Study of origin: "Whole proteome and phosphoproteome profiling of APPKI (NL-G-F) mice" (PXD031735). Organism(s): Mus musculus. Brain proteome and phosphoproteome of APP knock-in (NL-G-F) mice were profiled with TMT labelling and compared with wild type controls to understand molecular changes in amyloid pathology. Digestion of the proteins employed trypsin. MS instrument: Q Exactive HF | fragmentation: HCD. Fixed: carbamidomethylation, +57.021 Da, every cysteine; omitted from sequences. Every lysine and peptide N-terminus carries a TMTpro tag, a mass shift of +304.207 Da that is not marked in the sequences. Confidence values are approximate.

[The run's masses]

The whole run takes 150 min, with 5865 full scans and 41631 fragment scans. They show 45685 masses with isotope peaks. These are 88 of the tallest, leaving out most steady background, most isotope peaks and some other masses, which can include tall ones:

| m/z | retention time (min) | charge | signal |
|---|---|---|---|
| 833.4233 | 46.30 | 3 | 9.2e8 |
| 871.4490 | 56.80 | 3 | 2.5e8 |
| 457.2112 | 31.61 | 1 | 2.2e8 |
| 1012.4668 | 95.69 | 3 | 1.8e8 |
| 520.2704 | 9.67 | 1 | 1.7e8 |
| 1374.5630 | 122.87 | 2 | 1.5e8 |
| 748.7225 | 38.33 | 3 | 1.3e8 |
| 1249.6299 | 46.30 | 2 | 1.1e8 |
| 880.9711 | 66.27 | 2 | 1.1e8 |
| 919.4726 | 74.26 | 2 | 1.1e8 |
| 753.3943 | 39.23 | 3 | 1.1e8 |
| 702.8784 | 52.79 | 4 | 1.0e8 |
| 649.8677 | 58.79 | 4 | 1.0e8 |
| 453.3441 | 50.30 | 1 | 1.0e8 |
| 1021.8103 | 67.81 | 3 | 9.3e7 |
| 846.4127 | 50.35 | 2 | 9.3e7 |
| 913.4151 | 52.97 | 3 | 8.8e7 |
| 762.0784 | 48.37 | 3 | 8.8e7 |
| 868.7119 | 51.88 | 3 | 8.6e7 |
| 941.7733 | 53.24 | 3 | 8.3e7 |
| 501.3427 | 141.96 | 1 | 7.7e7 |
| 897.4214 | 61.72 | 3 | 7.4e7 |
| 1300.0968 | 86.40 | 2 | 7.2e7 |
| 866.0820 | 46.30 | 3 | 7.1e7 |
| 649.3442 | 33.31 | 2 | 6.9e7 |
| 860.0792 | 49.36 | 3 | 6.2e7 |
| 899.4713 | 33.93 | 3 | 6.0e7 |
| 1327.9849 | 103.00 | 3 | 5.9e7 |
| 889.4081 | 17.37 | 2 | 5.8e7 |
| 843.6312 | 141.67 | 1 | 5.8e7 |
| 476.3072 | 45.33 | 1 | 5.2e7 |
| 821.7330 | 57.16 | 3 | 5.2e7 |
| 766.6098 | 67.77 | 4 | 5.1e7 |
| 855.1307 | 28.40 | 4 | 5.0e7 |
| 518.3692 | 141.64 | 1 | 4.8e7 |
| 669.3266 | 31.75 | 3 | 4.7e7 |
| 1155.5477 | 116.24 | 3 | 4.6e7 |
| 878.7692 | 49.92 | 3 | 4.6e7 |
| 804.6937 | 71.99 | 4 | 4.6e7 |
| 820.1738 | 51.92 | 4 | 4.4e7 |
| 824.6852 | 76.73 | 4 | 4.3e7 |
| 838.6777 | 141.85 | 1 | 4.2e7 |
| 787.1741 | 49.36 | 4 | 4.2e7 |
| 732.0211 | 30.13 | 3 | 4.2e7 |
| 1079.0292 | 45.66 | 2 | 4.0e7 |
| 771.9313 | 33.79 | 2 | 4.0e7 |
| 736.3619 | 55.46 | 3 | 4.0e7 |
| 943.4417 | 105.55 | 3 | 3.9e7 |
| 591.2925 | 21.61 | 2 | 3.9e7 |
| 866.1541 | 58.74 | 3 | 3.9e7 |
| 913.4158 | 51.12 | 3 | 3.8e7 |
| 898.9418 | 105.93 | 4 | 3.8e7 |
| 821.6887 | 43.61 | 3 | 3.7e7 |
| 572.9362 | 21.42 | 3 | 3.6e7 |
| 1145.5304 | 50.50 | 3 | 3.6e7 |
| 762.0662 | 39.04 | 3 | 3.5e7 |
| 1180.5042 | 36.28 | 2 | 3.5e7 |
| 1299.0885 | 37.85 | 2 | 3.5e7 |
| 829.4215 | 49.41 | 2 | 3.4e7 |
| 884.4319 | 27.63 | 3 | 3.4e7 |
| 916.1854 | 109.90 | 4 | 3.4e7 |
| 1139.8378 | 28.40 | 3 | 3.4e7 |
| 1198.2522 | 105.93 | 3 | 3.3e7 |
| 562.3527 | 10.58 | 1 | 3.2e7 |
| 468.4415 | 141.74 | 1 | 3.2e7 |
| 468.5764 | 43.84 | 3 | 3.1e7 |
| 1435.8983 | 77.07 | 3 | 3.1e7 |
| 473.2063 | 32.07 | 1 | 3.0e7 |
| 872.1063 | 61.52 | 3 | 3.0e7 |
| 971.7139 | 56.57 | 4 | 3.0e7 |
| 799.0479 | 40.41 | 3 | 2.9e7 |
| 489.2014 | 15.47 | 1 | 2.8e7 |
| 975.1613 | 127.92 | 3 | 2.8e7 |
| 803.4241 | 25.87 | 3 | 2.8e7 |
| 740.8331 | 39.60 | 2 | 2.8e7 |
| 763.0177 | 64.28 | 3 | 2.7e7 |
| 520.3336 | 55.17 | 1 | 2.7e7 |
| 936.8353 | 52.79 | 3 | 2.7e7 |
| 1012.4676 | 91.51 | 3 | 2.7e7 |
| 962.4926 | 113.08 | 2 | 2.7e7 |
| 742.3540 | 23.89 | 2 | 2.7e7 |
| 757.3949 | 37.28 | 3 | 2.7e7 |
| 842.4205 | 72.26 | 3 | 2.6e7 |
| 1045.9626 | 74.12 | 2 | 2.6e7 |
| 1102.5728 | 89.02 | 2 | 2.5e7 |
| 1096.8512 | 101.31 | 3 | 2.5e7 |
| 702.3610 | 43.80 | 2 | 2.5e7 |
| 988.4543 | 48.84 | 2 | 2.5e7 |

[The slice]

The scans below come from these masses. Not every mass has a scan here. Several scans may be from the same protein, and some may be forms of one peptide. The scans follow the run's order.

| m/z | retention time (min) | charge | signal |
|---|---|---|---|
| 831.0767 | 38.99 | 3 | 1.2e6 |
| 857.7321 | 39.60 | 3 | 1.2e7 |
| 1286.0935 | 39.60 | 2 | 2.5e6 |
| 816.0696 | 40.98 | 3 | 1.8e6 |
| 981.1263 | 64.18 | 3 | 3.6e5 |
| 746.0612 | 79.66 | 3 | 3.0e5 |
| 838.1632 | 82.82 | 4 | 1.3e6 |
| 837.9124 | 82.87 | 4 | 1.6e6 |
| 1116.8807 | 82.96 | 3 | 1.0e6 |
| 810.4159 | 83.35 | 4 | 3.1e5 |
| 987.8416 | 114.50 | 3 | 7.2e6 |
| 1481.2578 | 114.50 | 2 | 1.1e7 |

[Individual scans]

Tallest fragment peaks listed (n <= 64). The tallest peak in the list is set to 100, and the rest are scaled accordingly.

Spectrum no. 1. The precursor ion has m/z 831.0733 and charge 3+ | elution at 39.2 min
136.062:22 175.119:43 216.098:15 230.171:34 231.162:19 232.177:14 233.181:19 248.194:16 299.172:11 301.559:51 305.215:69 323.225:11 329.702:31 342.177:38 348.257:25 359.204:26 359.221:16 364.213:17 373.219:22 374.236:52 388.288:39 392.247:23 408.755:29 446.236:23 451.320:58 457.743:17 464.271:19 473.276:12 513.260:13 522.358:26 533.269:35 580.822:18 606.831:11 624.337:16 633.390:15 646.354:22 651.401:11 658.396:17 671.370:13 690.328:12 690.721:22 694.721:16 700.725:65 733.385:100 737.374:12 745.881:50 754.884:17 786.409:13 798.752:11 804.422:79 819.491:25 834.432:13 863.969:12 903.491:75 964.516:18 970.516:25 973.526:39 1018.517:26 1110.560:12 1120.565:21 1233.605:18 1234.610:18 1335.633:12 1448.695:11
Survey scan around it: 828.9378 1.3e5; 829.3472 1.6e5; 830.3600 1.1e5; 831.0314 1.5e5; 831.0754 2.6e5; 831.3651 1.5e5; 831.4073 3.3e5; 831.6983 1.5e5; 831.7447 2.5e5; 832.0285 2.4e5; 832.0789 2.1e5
Fragment matches: 175.119: y1, 216.098: internal SQ, 231.162: b1^2, 305.215: cleaved tag, 329.702: b3-H3PO4^2, 342.177: y3-NH3, 359.204: y3, 373.219: b4-H3PO4^2, 446.236: y4, 473.276: b6-H3PO4^2, 513.260: b6-H2O^2, 533.269: y5, 580.822: b8-H3PO4^2, 624.337: b9-H3PO4^2, 646.354: y6, 658.396: b3-H3PO4, 733.385: y7, 745.881: b11-H3PO4^2, 786.409: y8-H2O, 804.422: y8, 903.491: y9, 1018.517: y10, 1233.605: y12, 1234.610: y12+i, 1448.695: y14
Assignment: RQS[+79.9663]SVTSQSQDVASLSSPSR
Certainty: 90%
Not ruled out: RQSS[+79.9663]VTSQSQDVASLSSPSR (prob. 5%)
Positional isomers that this scan does not fully resolve.
Protein: Calcium-transporting ATPase (Atp2b2, S4R1C4)

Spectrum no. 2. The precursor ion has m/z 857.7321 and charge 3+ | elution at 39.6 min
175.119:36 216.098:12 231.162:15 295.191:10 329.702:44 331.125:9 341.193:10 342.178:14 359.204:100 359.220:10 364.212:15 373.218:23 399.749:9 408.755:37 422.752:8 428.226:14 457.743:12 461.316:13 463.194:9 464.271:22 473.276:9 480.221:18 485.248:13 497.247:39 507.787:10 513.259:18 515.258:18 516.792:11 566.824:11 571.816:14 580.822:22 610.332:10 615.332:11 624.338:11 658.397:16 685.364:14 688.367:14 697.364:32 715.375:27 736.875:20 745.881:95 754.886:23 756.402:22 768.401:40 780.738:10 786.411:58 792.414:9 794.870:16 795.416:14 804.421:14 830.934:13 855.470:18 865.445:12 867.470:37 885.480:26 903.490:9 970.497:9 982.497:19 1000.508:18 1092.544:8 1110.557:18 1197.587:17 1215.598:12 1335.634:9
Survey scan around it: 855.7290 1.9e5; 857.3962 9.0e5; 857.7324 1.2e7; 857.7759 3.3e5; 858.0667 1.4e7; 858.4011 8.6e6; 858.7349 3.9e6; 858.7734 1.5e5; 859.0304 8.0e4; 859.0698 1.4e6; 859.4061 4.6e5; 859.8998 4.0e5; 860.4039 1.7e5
Relative to scan 1, this peptide measures about 79.98 Da heavier. Shared peaks include that scan's b1^2, y1 and y3.
Fragment matches: 175.119: y1, 216.098: internal SQ, 231.162: b1^2, 295.191: b2^2, 329.702: b3-H3PO4^2, 331.125: internal SQD, 341.193: y3-H2O, 342.178: y3-NH3, 359.204: y3, 373.218: b4-H3PO4^2, 422.752: b5-H3PO4^2, 428.226: y4-H3PO4, 461.316: b1, 473.276: b6-H3PO4^2, 513.259: b6-H2O^2, 515.258: y5-H3PO4, 516.792: b7-H3PO4^2, 580.822: b8-H3PO4^2, 624.338: b9-H3PO4^2, 658.397: b3-H3PO4, 688.367: b10-H3PO4^2, 715.375: y7-H3PO4, 745.881: b11-H3PO4^2, 786.411: y8-H3PO4, 794.870: b11^2, 795.416: b12-H3PO4^2, 830.934: b13-H3PO4^2, 885.480: y9-H3PO4, 1000.508: y10-H3PO4, 1215.598: y12-H3PO4
Assignment: RQS[+79.9663]SVTSQSQDVASLSS[+79.9663]PSR
Certainty: 95%
Protein: Calcium-transporting ATPase (Atp2b2, S4R1C4)

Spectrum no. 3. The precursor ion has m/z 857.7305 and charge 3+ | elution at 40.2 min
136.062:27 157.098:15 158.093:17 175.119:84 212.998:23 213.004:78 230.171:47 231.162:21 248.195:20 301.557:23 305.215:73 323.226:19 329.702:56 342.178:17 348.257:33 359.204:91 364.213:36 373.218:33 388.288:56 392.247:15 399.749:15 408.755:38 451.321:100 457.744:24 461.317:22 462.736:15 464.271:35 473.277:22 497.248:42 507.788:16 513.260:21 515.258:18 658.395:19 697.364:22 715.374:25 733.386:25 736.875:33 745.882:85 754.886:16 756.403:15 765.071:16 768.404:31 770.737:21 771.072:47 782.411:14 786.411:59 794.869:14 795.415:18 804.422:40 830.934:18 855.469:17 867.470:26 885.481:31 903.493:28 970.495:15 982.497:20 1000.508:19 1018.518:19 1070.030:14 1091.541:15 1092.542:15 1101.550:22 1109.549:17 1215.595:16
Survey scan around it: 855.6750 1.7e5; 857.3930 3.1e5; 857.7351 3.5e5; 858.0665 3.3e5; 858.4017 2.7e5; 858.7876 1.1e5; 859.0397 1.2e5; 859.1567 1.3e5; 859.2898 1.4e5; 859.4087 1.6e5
The same precursor as scan 2. Recurring here: scan 2's b1, b1^2, b11^2, y1 and y3.
Fragment matches: 158.093: y1-NH3, 175.119: y1, 231.162: b1^2, 305.215: cleaved tag, 329.702: b3-H3PO4^2, 342.178: y3-NH3, 359.204: y3, 373.218: b4-H3PO4^2, 461.317: b1, 462.736: b5-H2O^2, 473.277: b6-H3PO4^2, 513.260: b6-H2O^2, 515.258: y5-H3PO4, 658.395: b3-H3PO4, 715.374: y7-H3PO4, 745.882: b11-H3PO4^2, 786.411: y8-H3PO4, 794.869: b11^2, 795.415: b12-H3PO4^2, 830.934: b13-H3PO4^2, 885.481: y9-H3PO4, 1000.508: y10-H3PO4, 1215.595: y12-H3PO4
Assignment: RQS[+79.9663]SVTSQSQDVASLSS[+79.9663]PSR
Certainty: 85%
Not ruled out: RQS[+79.9663]SVTSQSQDVASLS[+79.9663]SPSR (prob. 10%)
Positional isomers that this scan does not fully resolve.
Protein: Calcium-transporting ATPase (Atp2b2, S4R1C4)

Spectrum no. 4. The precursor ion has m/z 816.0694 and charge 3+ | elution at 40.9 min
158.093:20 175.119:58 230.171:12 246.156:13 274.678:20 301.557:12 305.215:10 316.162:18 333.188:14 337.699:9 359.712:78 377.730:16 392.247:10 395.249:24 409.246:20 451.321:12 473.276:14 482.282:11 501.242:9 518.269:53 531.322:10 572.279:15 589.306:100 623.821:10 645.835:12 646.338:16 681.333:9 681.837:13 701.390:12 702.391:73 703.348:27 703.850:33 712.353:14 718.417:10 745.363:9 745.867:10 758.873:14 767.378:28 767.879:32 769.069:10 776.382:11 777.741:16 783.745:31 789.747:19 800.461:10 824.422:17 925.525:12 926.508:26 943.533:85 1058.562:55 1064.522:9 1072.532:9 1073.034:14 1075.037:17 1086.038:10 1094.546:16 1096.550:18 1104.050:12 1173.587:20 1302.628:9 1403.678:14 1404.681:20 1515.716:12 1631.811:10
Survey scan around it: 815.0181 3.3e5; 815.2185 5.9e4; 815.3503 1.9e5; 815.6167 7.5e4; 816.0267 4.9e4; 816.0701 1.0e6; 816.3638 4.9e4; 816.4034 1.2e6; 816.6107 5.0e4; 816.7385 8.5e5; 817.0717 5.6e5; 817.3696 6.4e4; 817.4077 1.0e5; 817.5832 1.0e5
Fragment matches: 158.093: y1-NH3, 175.119: y1, 246.156: y2, 274.678: b2^2, 305.215: cleaved tag, 316.162: y3-NH3, 333.188: y3, 359.712: b4-H3PO4^2, 392.247: b1, 409.246: b5-H3PO4^2, 473.276: b6-H3PO4^2, 501.242: y5-NH3, 518.269: y5, 531.322: b2-NH3, 572.279: y6-NH3, 589.306: y6, 645.835: b9-H3PO4^2, 646.338: b9-H3PO4^2+i, 702.391: y7, 703.348: b10-H3PO4^2, 703.850: b10-H3PO4^2+i, 718.417: b4-H3PO4, 767.378: b11-H3PO4^2, 767.879: b11-H3PO4^2+i, 925.525: y9-H2O, 926.508: y9-NH3, 943.533: y9, 1058.562: y10, 1173.587: y11, 1302.628: y12, 1403.678: y13, 1404.681: y13+i
Assignment: SRTS[+79.9663]VQTEDDQLIAGQSAR
Certainty: 85%
Not ruled out: SRT[+79.9663]SVQTEDDQLIAGQSAR (prob. 10%)
Positional isomers that this scan does not fully resolve.
Protein: Catenin alpha-2 (Ctnna2, Q61301) (or a close relative)

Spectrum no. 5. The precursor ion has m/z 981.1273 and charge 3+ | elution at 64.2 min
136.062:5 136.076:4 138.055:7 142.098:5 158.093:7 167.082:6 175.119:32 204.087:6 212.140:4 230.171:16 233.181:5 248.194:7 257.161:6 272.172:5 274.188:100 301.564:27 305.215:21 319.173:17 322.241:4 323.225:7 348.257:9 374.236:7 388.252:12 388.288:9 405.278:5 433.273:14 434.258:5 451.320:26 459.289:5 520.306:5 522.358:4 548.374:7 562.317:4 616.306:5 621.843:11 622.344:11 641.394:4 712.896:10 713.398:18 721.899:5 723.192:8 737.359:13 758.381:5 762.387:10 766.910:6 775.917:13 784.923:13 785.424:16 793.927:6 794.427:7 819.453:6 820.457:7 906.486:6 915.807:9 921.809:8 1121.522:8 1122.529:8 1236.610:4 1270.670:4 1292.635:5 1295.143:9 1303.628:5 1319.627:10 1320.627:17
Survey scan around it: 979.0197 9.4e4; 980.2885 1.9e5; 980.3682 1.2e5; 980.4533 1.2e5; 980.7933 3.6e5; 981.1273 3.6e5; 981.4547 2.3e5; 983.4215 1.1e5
Fragment matches: 136.076: imm Y, 158.093: y1-NH3, 175.119: y1, 257.161: y2-NH3, 274.188: y2, 305.215: cleaved tag, 405.278: a1, 433.273: b1, 520.306: b2, 621.843: b9-H3PO4^2, 622.344: b9-H3PO4^2+i, 737.359: y6, 819.453: b5, 820.457: b5+i, 906.486: b6, 1121.522: y10, 1122.529: y10+i, 1319.627: y12, 1320.627: y12+i
Assignment: QSLGESPRT[+79.9663]LS[+79.9663]PTPSAEGYQDVR via the M+2 peak
Certainty: 40%
Not ruled out: QSLGESPRT[+79.9663]LSPT[+79.9663]PSAEGYQDVR via the M+2 peak (prob. 15%); QSLGES[+79.9663]PRTLS[+79.9663]PTPSAEGYQDVR via the M+2 peak (prob. 15%); QSLGESPRTLS[+79.9663]PT[+79.9663]PSAEGYQDVR via the M+2 peak (prob. 10%)
Positional isomers that this scan does not fully resolve.
Protein: Actin-binding LIM protein 1 (Ablim1, Q8K4G5), if the peptide is right

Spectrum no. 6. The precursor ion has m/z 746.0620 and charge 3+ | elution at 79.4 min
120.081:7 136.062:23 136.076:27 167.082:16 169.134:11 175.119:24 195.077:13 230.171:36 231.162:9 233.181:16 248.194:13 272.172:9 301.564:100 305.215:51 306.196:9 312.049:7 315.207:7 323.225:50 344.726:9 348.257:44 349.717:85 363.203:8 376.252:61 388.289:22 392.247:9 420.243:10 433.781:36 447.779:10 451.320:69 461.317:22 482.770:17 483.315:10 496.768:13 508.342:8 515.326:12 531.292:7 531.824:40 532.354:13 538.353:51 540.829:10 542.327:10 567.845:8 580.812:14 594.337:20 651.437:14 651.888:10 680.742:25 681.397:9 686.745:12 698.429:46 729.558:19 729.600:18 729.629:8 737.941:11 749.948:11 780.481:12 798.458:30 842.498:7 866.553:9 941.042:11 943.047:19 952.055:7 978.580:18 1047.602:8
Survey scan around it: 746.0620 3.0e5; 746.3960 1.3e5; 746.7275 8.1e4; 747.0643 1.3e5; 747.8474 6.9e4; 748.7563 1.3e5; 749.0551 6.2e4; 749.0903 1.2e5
Fragment matches: 231.162: b1^2, 305.215: cleaved tag, 315.207: b3^2, 349.717: b4-H3PO4^2, 447.779: b6-H3PO4^2, 451.320: y1, 461.317: b1, 496.768: b6^2, 515.326: b2-NH3, 532.354: b2, 538.353: y2, 580.812: b8-H3PO4^2, 651.437: y3, 698.429: b4-H3PO4, 780.481: y4, 978.580: y6, 1047.602: y7-H3PO4
Assignment: RAPS[+79.9663]PVVS[+79.9663]PTELSK
Certainty: 99%
Protein: SH3 and multiple ankyrin repeat domains protein 2 (Shank2, Q80Z38)

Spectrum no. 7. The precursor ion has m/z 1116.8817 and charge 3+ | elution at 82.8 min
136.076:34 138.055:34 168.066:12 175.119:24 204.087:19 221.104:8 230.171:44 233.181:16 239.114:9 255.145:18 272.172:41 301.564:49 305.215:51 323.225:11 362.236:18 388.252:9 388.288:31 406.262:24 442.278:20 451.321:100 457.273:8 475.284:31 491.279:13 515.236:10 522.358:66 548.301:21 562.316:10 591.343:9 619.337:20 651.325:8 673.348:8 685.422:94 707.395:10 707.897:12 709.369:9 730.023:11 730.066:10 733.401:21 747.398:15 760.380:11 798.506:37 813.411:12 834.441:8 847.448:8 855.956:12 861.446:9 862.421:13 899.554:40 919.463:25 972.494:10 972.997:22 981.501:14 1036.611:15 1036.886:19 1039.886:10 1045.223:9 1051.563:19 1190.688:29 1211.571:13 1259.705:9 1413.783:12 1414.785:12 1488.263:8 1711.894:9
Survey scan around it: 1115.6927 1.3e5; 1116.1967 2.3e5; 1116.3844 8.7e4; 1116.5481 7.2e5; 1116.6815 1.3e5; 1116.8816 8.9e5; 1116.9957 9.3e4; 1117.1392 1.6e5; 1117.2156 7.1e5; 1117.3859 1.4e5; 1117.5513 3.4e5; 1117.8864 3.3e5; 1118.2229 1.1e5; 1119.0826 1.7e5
Fragment matches: 136.076: imm Y, 221.104: internal HT-H2O, 239.114: internal HT, 305.215: cleaved tag, 406.262: b1, 451.321: y1, 475.284: b2-H2O, 522.358: y2, 562.316: b3-H2O, 685.422: y3, 707.395: y11-H3PO4^2, 707.897: y11-H3PO4^2+i, 709.369: b4, 798.506: y4, 813.411: b13-H3PO4^2, 899.554: y5, 919.463: y15-H2O^2, 1036.611: y6, 1190.688: y8, 1259.705: y9-H3PO4, 1413.783: y11-H3PO4, 1414.785: y11-H3PO4+i
Assignment: TSSES[+79.9663]IYSRPGSSIPGS[+79.9663]PGHTIYAK via the M+1 peak
Certainty: 70%
Not ruled out: TSSESIYS[+79.9663]RPGSSIPGS[+79.9663]PGHTIYAK via the M+1 peak (prob. 10%); TS[+79.9663]SESIYSRPGSSIPGS[+79.9663]PGHTIYAK via the M+1 peak (prob. 5%)
Positional isomers that this scan does not fully resolve.
Protein: Actin-binding LIM protein 1 (Ablim1, Q8K4G5)

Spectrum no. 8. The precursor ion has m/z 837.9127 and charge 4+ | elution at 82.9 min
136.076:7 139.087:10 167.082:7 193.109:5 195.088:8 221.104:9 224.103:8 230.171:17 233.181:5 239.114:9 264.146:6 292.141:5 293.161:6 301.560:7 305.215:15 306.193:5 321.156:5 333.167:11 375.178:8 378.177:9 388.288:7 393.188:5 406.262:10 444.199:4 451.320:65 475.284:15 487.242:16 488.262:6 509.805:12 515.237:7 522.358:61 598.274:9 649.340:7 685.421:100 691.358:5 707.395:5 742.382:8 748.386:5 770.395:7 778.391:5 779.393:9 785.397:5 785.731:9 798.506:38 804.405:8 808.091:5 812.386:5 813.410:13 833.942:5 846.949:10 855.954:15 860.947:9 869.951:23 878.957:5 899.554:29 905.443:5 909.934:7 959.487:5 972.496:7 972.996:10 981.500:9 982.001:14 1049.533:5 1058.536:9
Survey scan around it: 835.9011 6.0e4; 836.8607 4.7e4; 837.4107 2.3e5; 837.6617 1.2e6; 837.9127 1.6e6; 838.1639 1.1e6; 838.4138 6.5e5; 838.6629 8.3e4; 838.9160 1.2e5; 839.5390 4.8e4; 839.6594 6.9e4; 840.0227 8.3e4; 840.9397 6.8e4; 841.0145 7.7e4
Fragment matches: 136.076: imm Y, 195.088: internal GH, 221.104: internal HT-H2O, 239.114: internal HT, 292.141: internal PGH, 305.215: cleaved tag, 393.188: internal PGHT, 406.262: b1, 451.320: y1, 475.284: b2-H3PO4, 509.805: y6-H2O^2, 522.358: y2, 649.340: b9-H3PO4^2, 685.421: y3, 691.358: b4-H3PO4, 707.395: y11-H3PO4^2, 778.391: b5-H3PO4, 779.393: b5-H3PO4+i, 798.506: y4, 804.405: y12-NH3^2, 813.410: b13-H3PO4^2, 869.951: b14-H3PO4^2, 899.554: y5, 909.934: b14-H2O^2
Assignment: TS[+79.9663]SESIYSRPGSSIPGS[+79.9663]PGHTIYAK via the M+1 peak
Certainty: 60%
Not ruled out: TSS[+79.9663]ESIYSRPGSSIPGS[+79.9663]PGHTIYAK via the M+1 peak (prob. 20%); TSSES[+79.9663]IYSRPGSSIPGS[+79.9663]PGHTIYAK via the M+1 peak (prob. 10%)
Positional isomers that this scan does not fully resolve.
Protein: Actin-binding LIM protein 1 (Ablim1, Q8K4G5)

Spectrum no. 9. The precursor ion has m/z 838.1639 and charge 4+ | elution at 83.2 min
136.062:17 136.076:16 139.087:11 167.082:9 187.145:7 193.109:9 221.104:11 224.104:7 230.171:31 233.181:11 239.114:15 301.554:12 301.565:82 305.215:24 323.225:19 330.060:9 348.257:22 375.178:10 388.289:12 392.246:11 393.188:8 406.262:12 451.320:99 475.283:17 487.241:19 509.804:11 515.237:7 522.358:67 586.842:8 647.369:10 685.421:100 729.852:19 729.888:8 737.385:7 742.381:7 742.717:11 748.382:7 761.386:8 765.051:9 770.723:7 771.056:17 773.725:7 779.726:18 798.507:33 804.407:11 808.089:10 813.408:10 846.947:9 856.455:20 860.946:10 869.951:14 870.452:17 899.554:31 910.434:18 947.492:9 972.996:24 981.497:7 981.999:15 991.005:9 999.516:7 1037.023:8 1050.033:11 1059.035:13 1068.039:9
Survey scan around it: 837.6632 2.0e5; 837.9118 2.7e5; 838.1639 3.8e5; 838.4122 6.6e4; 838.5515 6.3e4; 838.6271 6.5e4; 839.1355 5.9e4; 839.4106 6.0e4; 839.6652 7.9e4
Fragment matches: 136.076: imm Y, 221.104: internal HT-H2O, 239.114: internal HT, 305.215: cleaved tag, 393.188: internal PGHT, 406.262: b1, 451.320: y1, 475.283: b2-H3PO4, 509.804: y6-H2O^2, 522.358: y2, 586.842: y8-H2O^2, 685.421: y3, 798.507: y4, 804.407: y12-NH3^2, 813.408: b13-H3PO4^2, 869.951: b14-H3PO4^2, 870.452: b14-H3PO4^2+i, 899.554: y5, 910.434: b14-NH3^2
Assignment: TS[+79.9663]SESIYSRPGSSIPGS[+79.9663]PGHTIYAK via the M+2 peak
Certainty: 45%
Not ruled out: TSS[+79.9663]ESIYSRPGSSIPGS[+79.9663]PGHTIYAK via the M+2 peak (prob. 15%); TSSES[+79.9663]IYSRPGSSIPGS[+79.9663]PGHTIYAK via the M+2 peak (prob. 5%)
Positional isomers that this scan does not fully resolve.
Protein: Actin-binding LIM protein 1 (Ablim1, Q8K4G5), if the peptide is right

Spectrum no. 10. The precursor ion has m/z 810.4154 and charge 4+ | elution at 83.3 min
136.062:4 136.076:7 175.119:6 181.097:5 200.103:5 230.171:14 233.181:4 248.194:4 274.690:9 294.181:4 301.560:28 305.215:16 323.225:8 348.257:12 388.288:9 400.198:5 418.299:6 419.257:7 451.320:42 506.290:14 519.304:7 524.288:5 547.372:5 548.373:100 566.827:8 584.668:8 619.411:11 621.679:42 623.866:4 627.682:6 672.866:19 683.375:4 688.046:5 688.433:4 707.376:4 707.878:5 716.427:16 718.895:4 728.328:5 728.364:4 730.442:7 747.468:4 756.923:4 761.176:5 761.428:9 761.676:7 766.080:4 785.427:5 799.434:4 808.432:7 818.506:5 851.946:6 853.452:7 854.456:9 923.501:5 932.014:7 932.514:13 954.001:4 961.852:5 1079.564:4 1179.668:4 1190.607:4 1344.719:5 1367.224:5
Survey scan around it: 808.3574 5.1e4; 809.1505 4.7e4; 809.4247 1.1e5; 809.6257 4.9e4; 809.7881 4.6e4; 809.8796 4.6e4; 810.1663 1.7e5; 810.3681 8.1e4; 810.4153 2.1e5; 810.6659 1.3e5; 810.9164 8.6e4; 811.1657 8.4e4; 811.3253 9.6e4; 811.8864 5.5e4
Fragment matches: 136.076: imm Y, 200.103: internal AQ, 274.690: y2^2, 305.215: cleaved tag, 419.257: b1, 451.320: y1, 506.290: b2, 548.373: y2, 566.827: b7^2, 619.411: y3, 672.866: b9^2, 688.433: a4, 707.376: b10-H3PO4^2, 707.878: b10-H3PO4^2+i, 716.427: b4, 730.442: y4-NH3, 747.468: y4, 785.427: b11-H3PO4^2, 818.506: y5, 1179.668: y8, 1344.719: b9
Assignment: NSPLPYRPDS[+79.9663]RPLT[+79.9663]PTYAQAPK via the M+1 peak
Certainty: 95%
Protein: Actin-binding LIM protein 1 (Ablim1, Q8K4G5)

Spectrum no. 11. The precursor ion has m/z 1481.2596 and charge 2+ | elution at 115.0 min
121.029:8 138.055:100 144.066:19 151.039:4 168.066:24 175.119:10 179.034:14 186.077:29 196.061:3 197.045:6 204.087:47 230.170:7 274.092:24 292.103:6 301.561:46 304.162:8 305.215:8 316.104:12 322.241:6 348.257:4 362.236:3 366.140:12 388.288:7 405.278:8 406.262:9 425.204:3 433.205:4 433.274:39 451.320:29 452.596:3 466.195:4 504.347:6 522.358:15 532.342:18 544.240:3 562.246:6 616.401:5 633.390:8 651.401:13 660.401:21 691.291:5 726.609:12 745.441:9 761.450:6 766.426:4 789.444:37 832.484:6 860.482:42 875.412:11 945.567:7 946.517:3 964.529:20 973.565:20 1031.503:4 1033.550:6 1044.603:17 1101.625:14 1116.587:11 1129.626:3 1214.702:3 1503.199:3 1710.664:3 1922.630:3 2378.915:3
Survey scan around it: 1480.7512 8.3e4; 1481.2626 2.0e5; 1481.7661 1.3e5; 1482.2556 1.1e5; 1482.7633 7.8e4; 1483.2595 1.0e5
Fragment matches: 305.215: cleaved tag, 405.278: a1, 433.274: b1, 451.320: y1, 504.347: a2, 522.358: y2, 532.342: b2, 633.390: y3-H2O, 651.401: y3, 660.401: b3, 761.450: a4, 766.426: y4, 789.444: b4, 832.484: a5, 860.482: b5, 945.567: a6, 946.517: y6-H2O, 964.529: y6, 973.565: b6, 1033.550: y7-H3PO4, 1044.603: b7, 1101.625: b8, 1214.702: b9
Assignment: QVQEAIAGISSAAQATS[+79.9663]PTDEAK
Certainty: 95%
Protein: Catenin alpha-2 (Ctnna2, Q61301)

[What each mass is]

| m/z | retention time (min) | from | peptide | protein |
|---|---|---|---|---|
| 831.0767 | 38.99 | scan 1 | RQS[+79.9663]SVTSQSQDVASLSSPSR (site uncertain) | Atp2b2 |
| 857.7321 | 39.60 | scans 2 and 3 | RQS[+79.9663]SVTSQSQDVASLSS[+79.9663]PSR | Atp2b2 |
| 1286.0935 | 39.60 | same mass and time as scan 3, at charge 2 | RQS[+79.9663]SVTSQSQDVASLSS[+79.9663]PSR (site uncertain) | Atp2b2 |
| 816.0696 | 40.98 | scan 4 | SRTS[+79.9663]VQTEDDQLIAGQSAR (site uncertain) | Ctnna2 (or a close relative) |
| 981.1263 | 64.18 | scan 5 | QSLGESPRT[+79.9663]LS[+79.9663]PTPSAEGYQDVR via the M+2 peak (only a guess) | Ablim1, if the peptide is right |
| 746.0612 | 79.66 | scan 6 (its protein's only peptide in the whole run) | RAPS[+79.9663]PVVS[+79.9663]PTELSK | Shank2 (rests on one peptide) |
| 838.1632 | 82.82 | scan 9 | TS[+79.9663]SESIYSRPGSSIPGS[+79.9663]PGHTIYAK via the M+2 peak (only a guess) | Ablim1, if the peptide is right |
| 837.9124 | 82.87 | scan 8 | TS[+79.9663]SESIYSRPGSSIPGS[+79.9663]PGHTIYAK via the M+1 peak (site uncertain) | Ablim1 |
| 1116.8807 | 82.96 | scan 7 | TSSES[+79.9663]IYSRPGSSIPGS[+79.9663]PGHTIYAK via the M+1 peak (site uncertain) | Ablim1 |
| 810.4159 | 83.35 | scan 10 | NSPLPYRPDS[+79.9663]RPLT[+79.9663]PTYAQAPK via the M+1 peak | Ablim1 |
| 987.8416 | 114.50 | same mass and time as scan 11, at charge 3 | QVQEAIAGISSAAQATS[+79.9663]PTDEAK | Ctnna2 |
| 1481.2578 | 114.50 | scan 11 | QVQEAIAGISSAAQATS[+79.9663]PTDEAK | Ctnna2 |

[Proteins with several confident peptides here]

- Scans 4 and 11: 2 peptides of Catenin alpha-2 (Ctnna2, Q61301). These scans cover residues 246-268 and 651-669 of its 953 residues. 1 of the peptides could also come from a close relative.
- Scans 7, 8 and 10: 2 peptides of Actin-binding LIM protein 1 (Ablim1, Q8K4G5). These scans cover residues 395-419 and 573-594 of its 861 residues. Scans 5 and 9 may belong here too.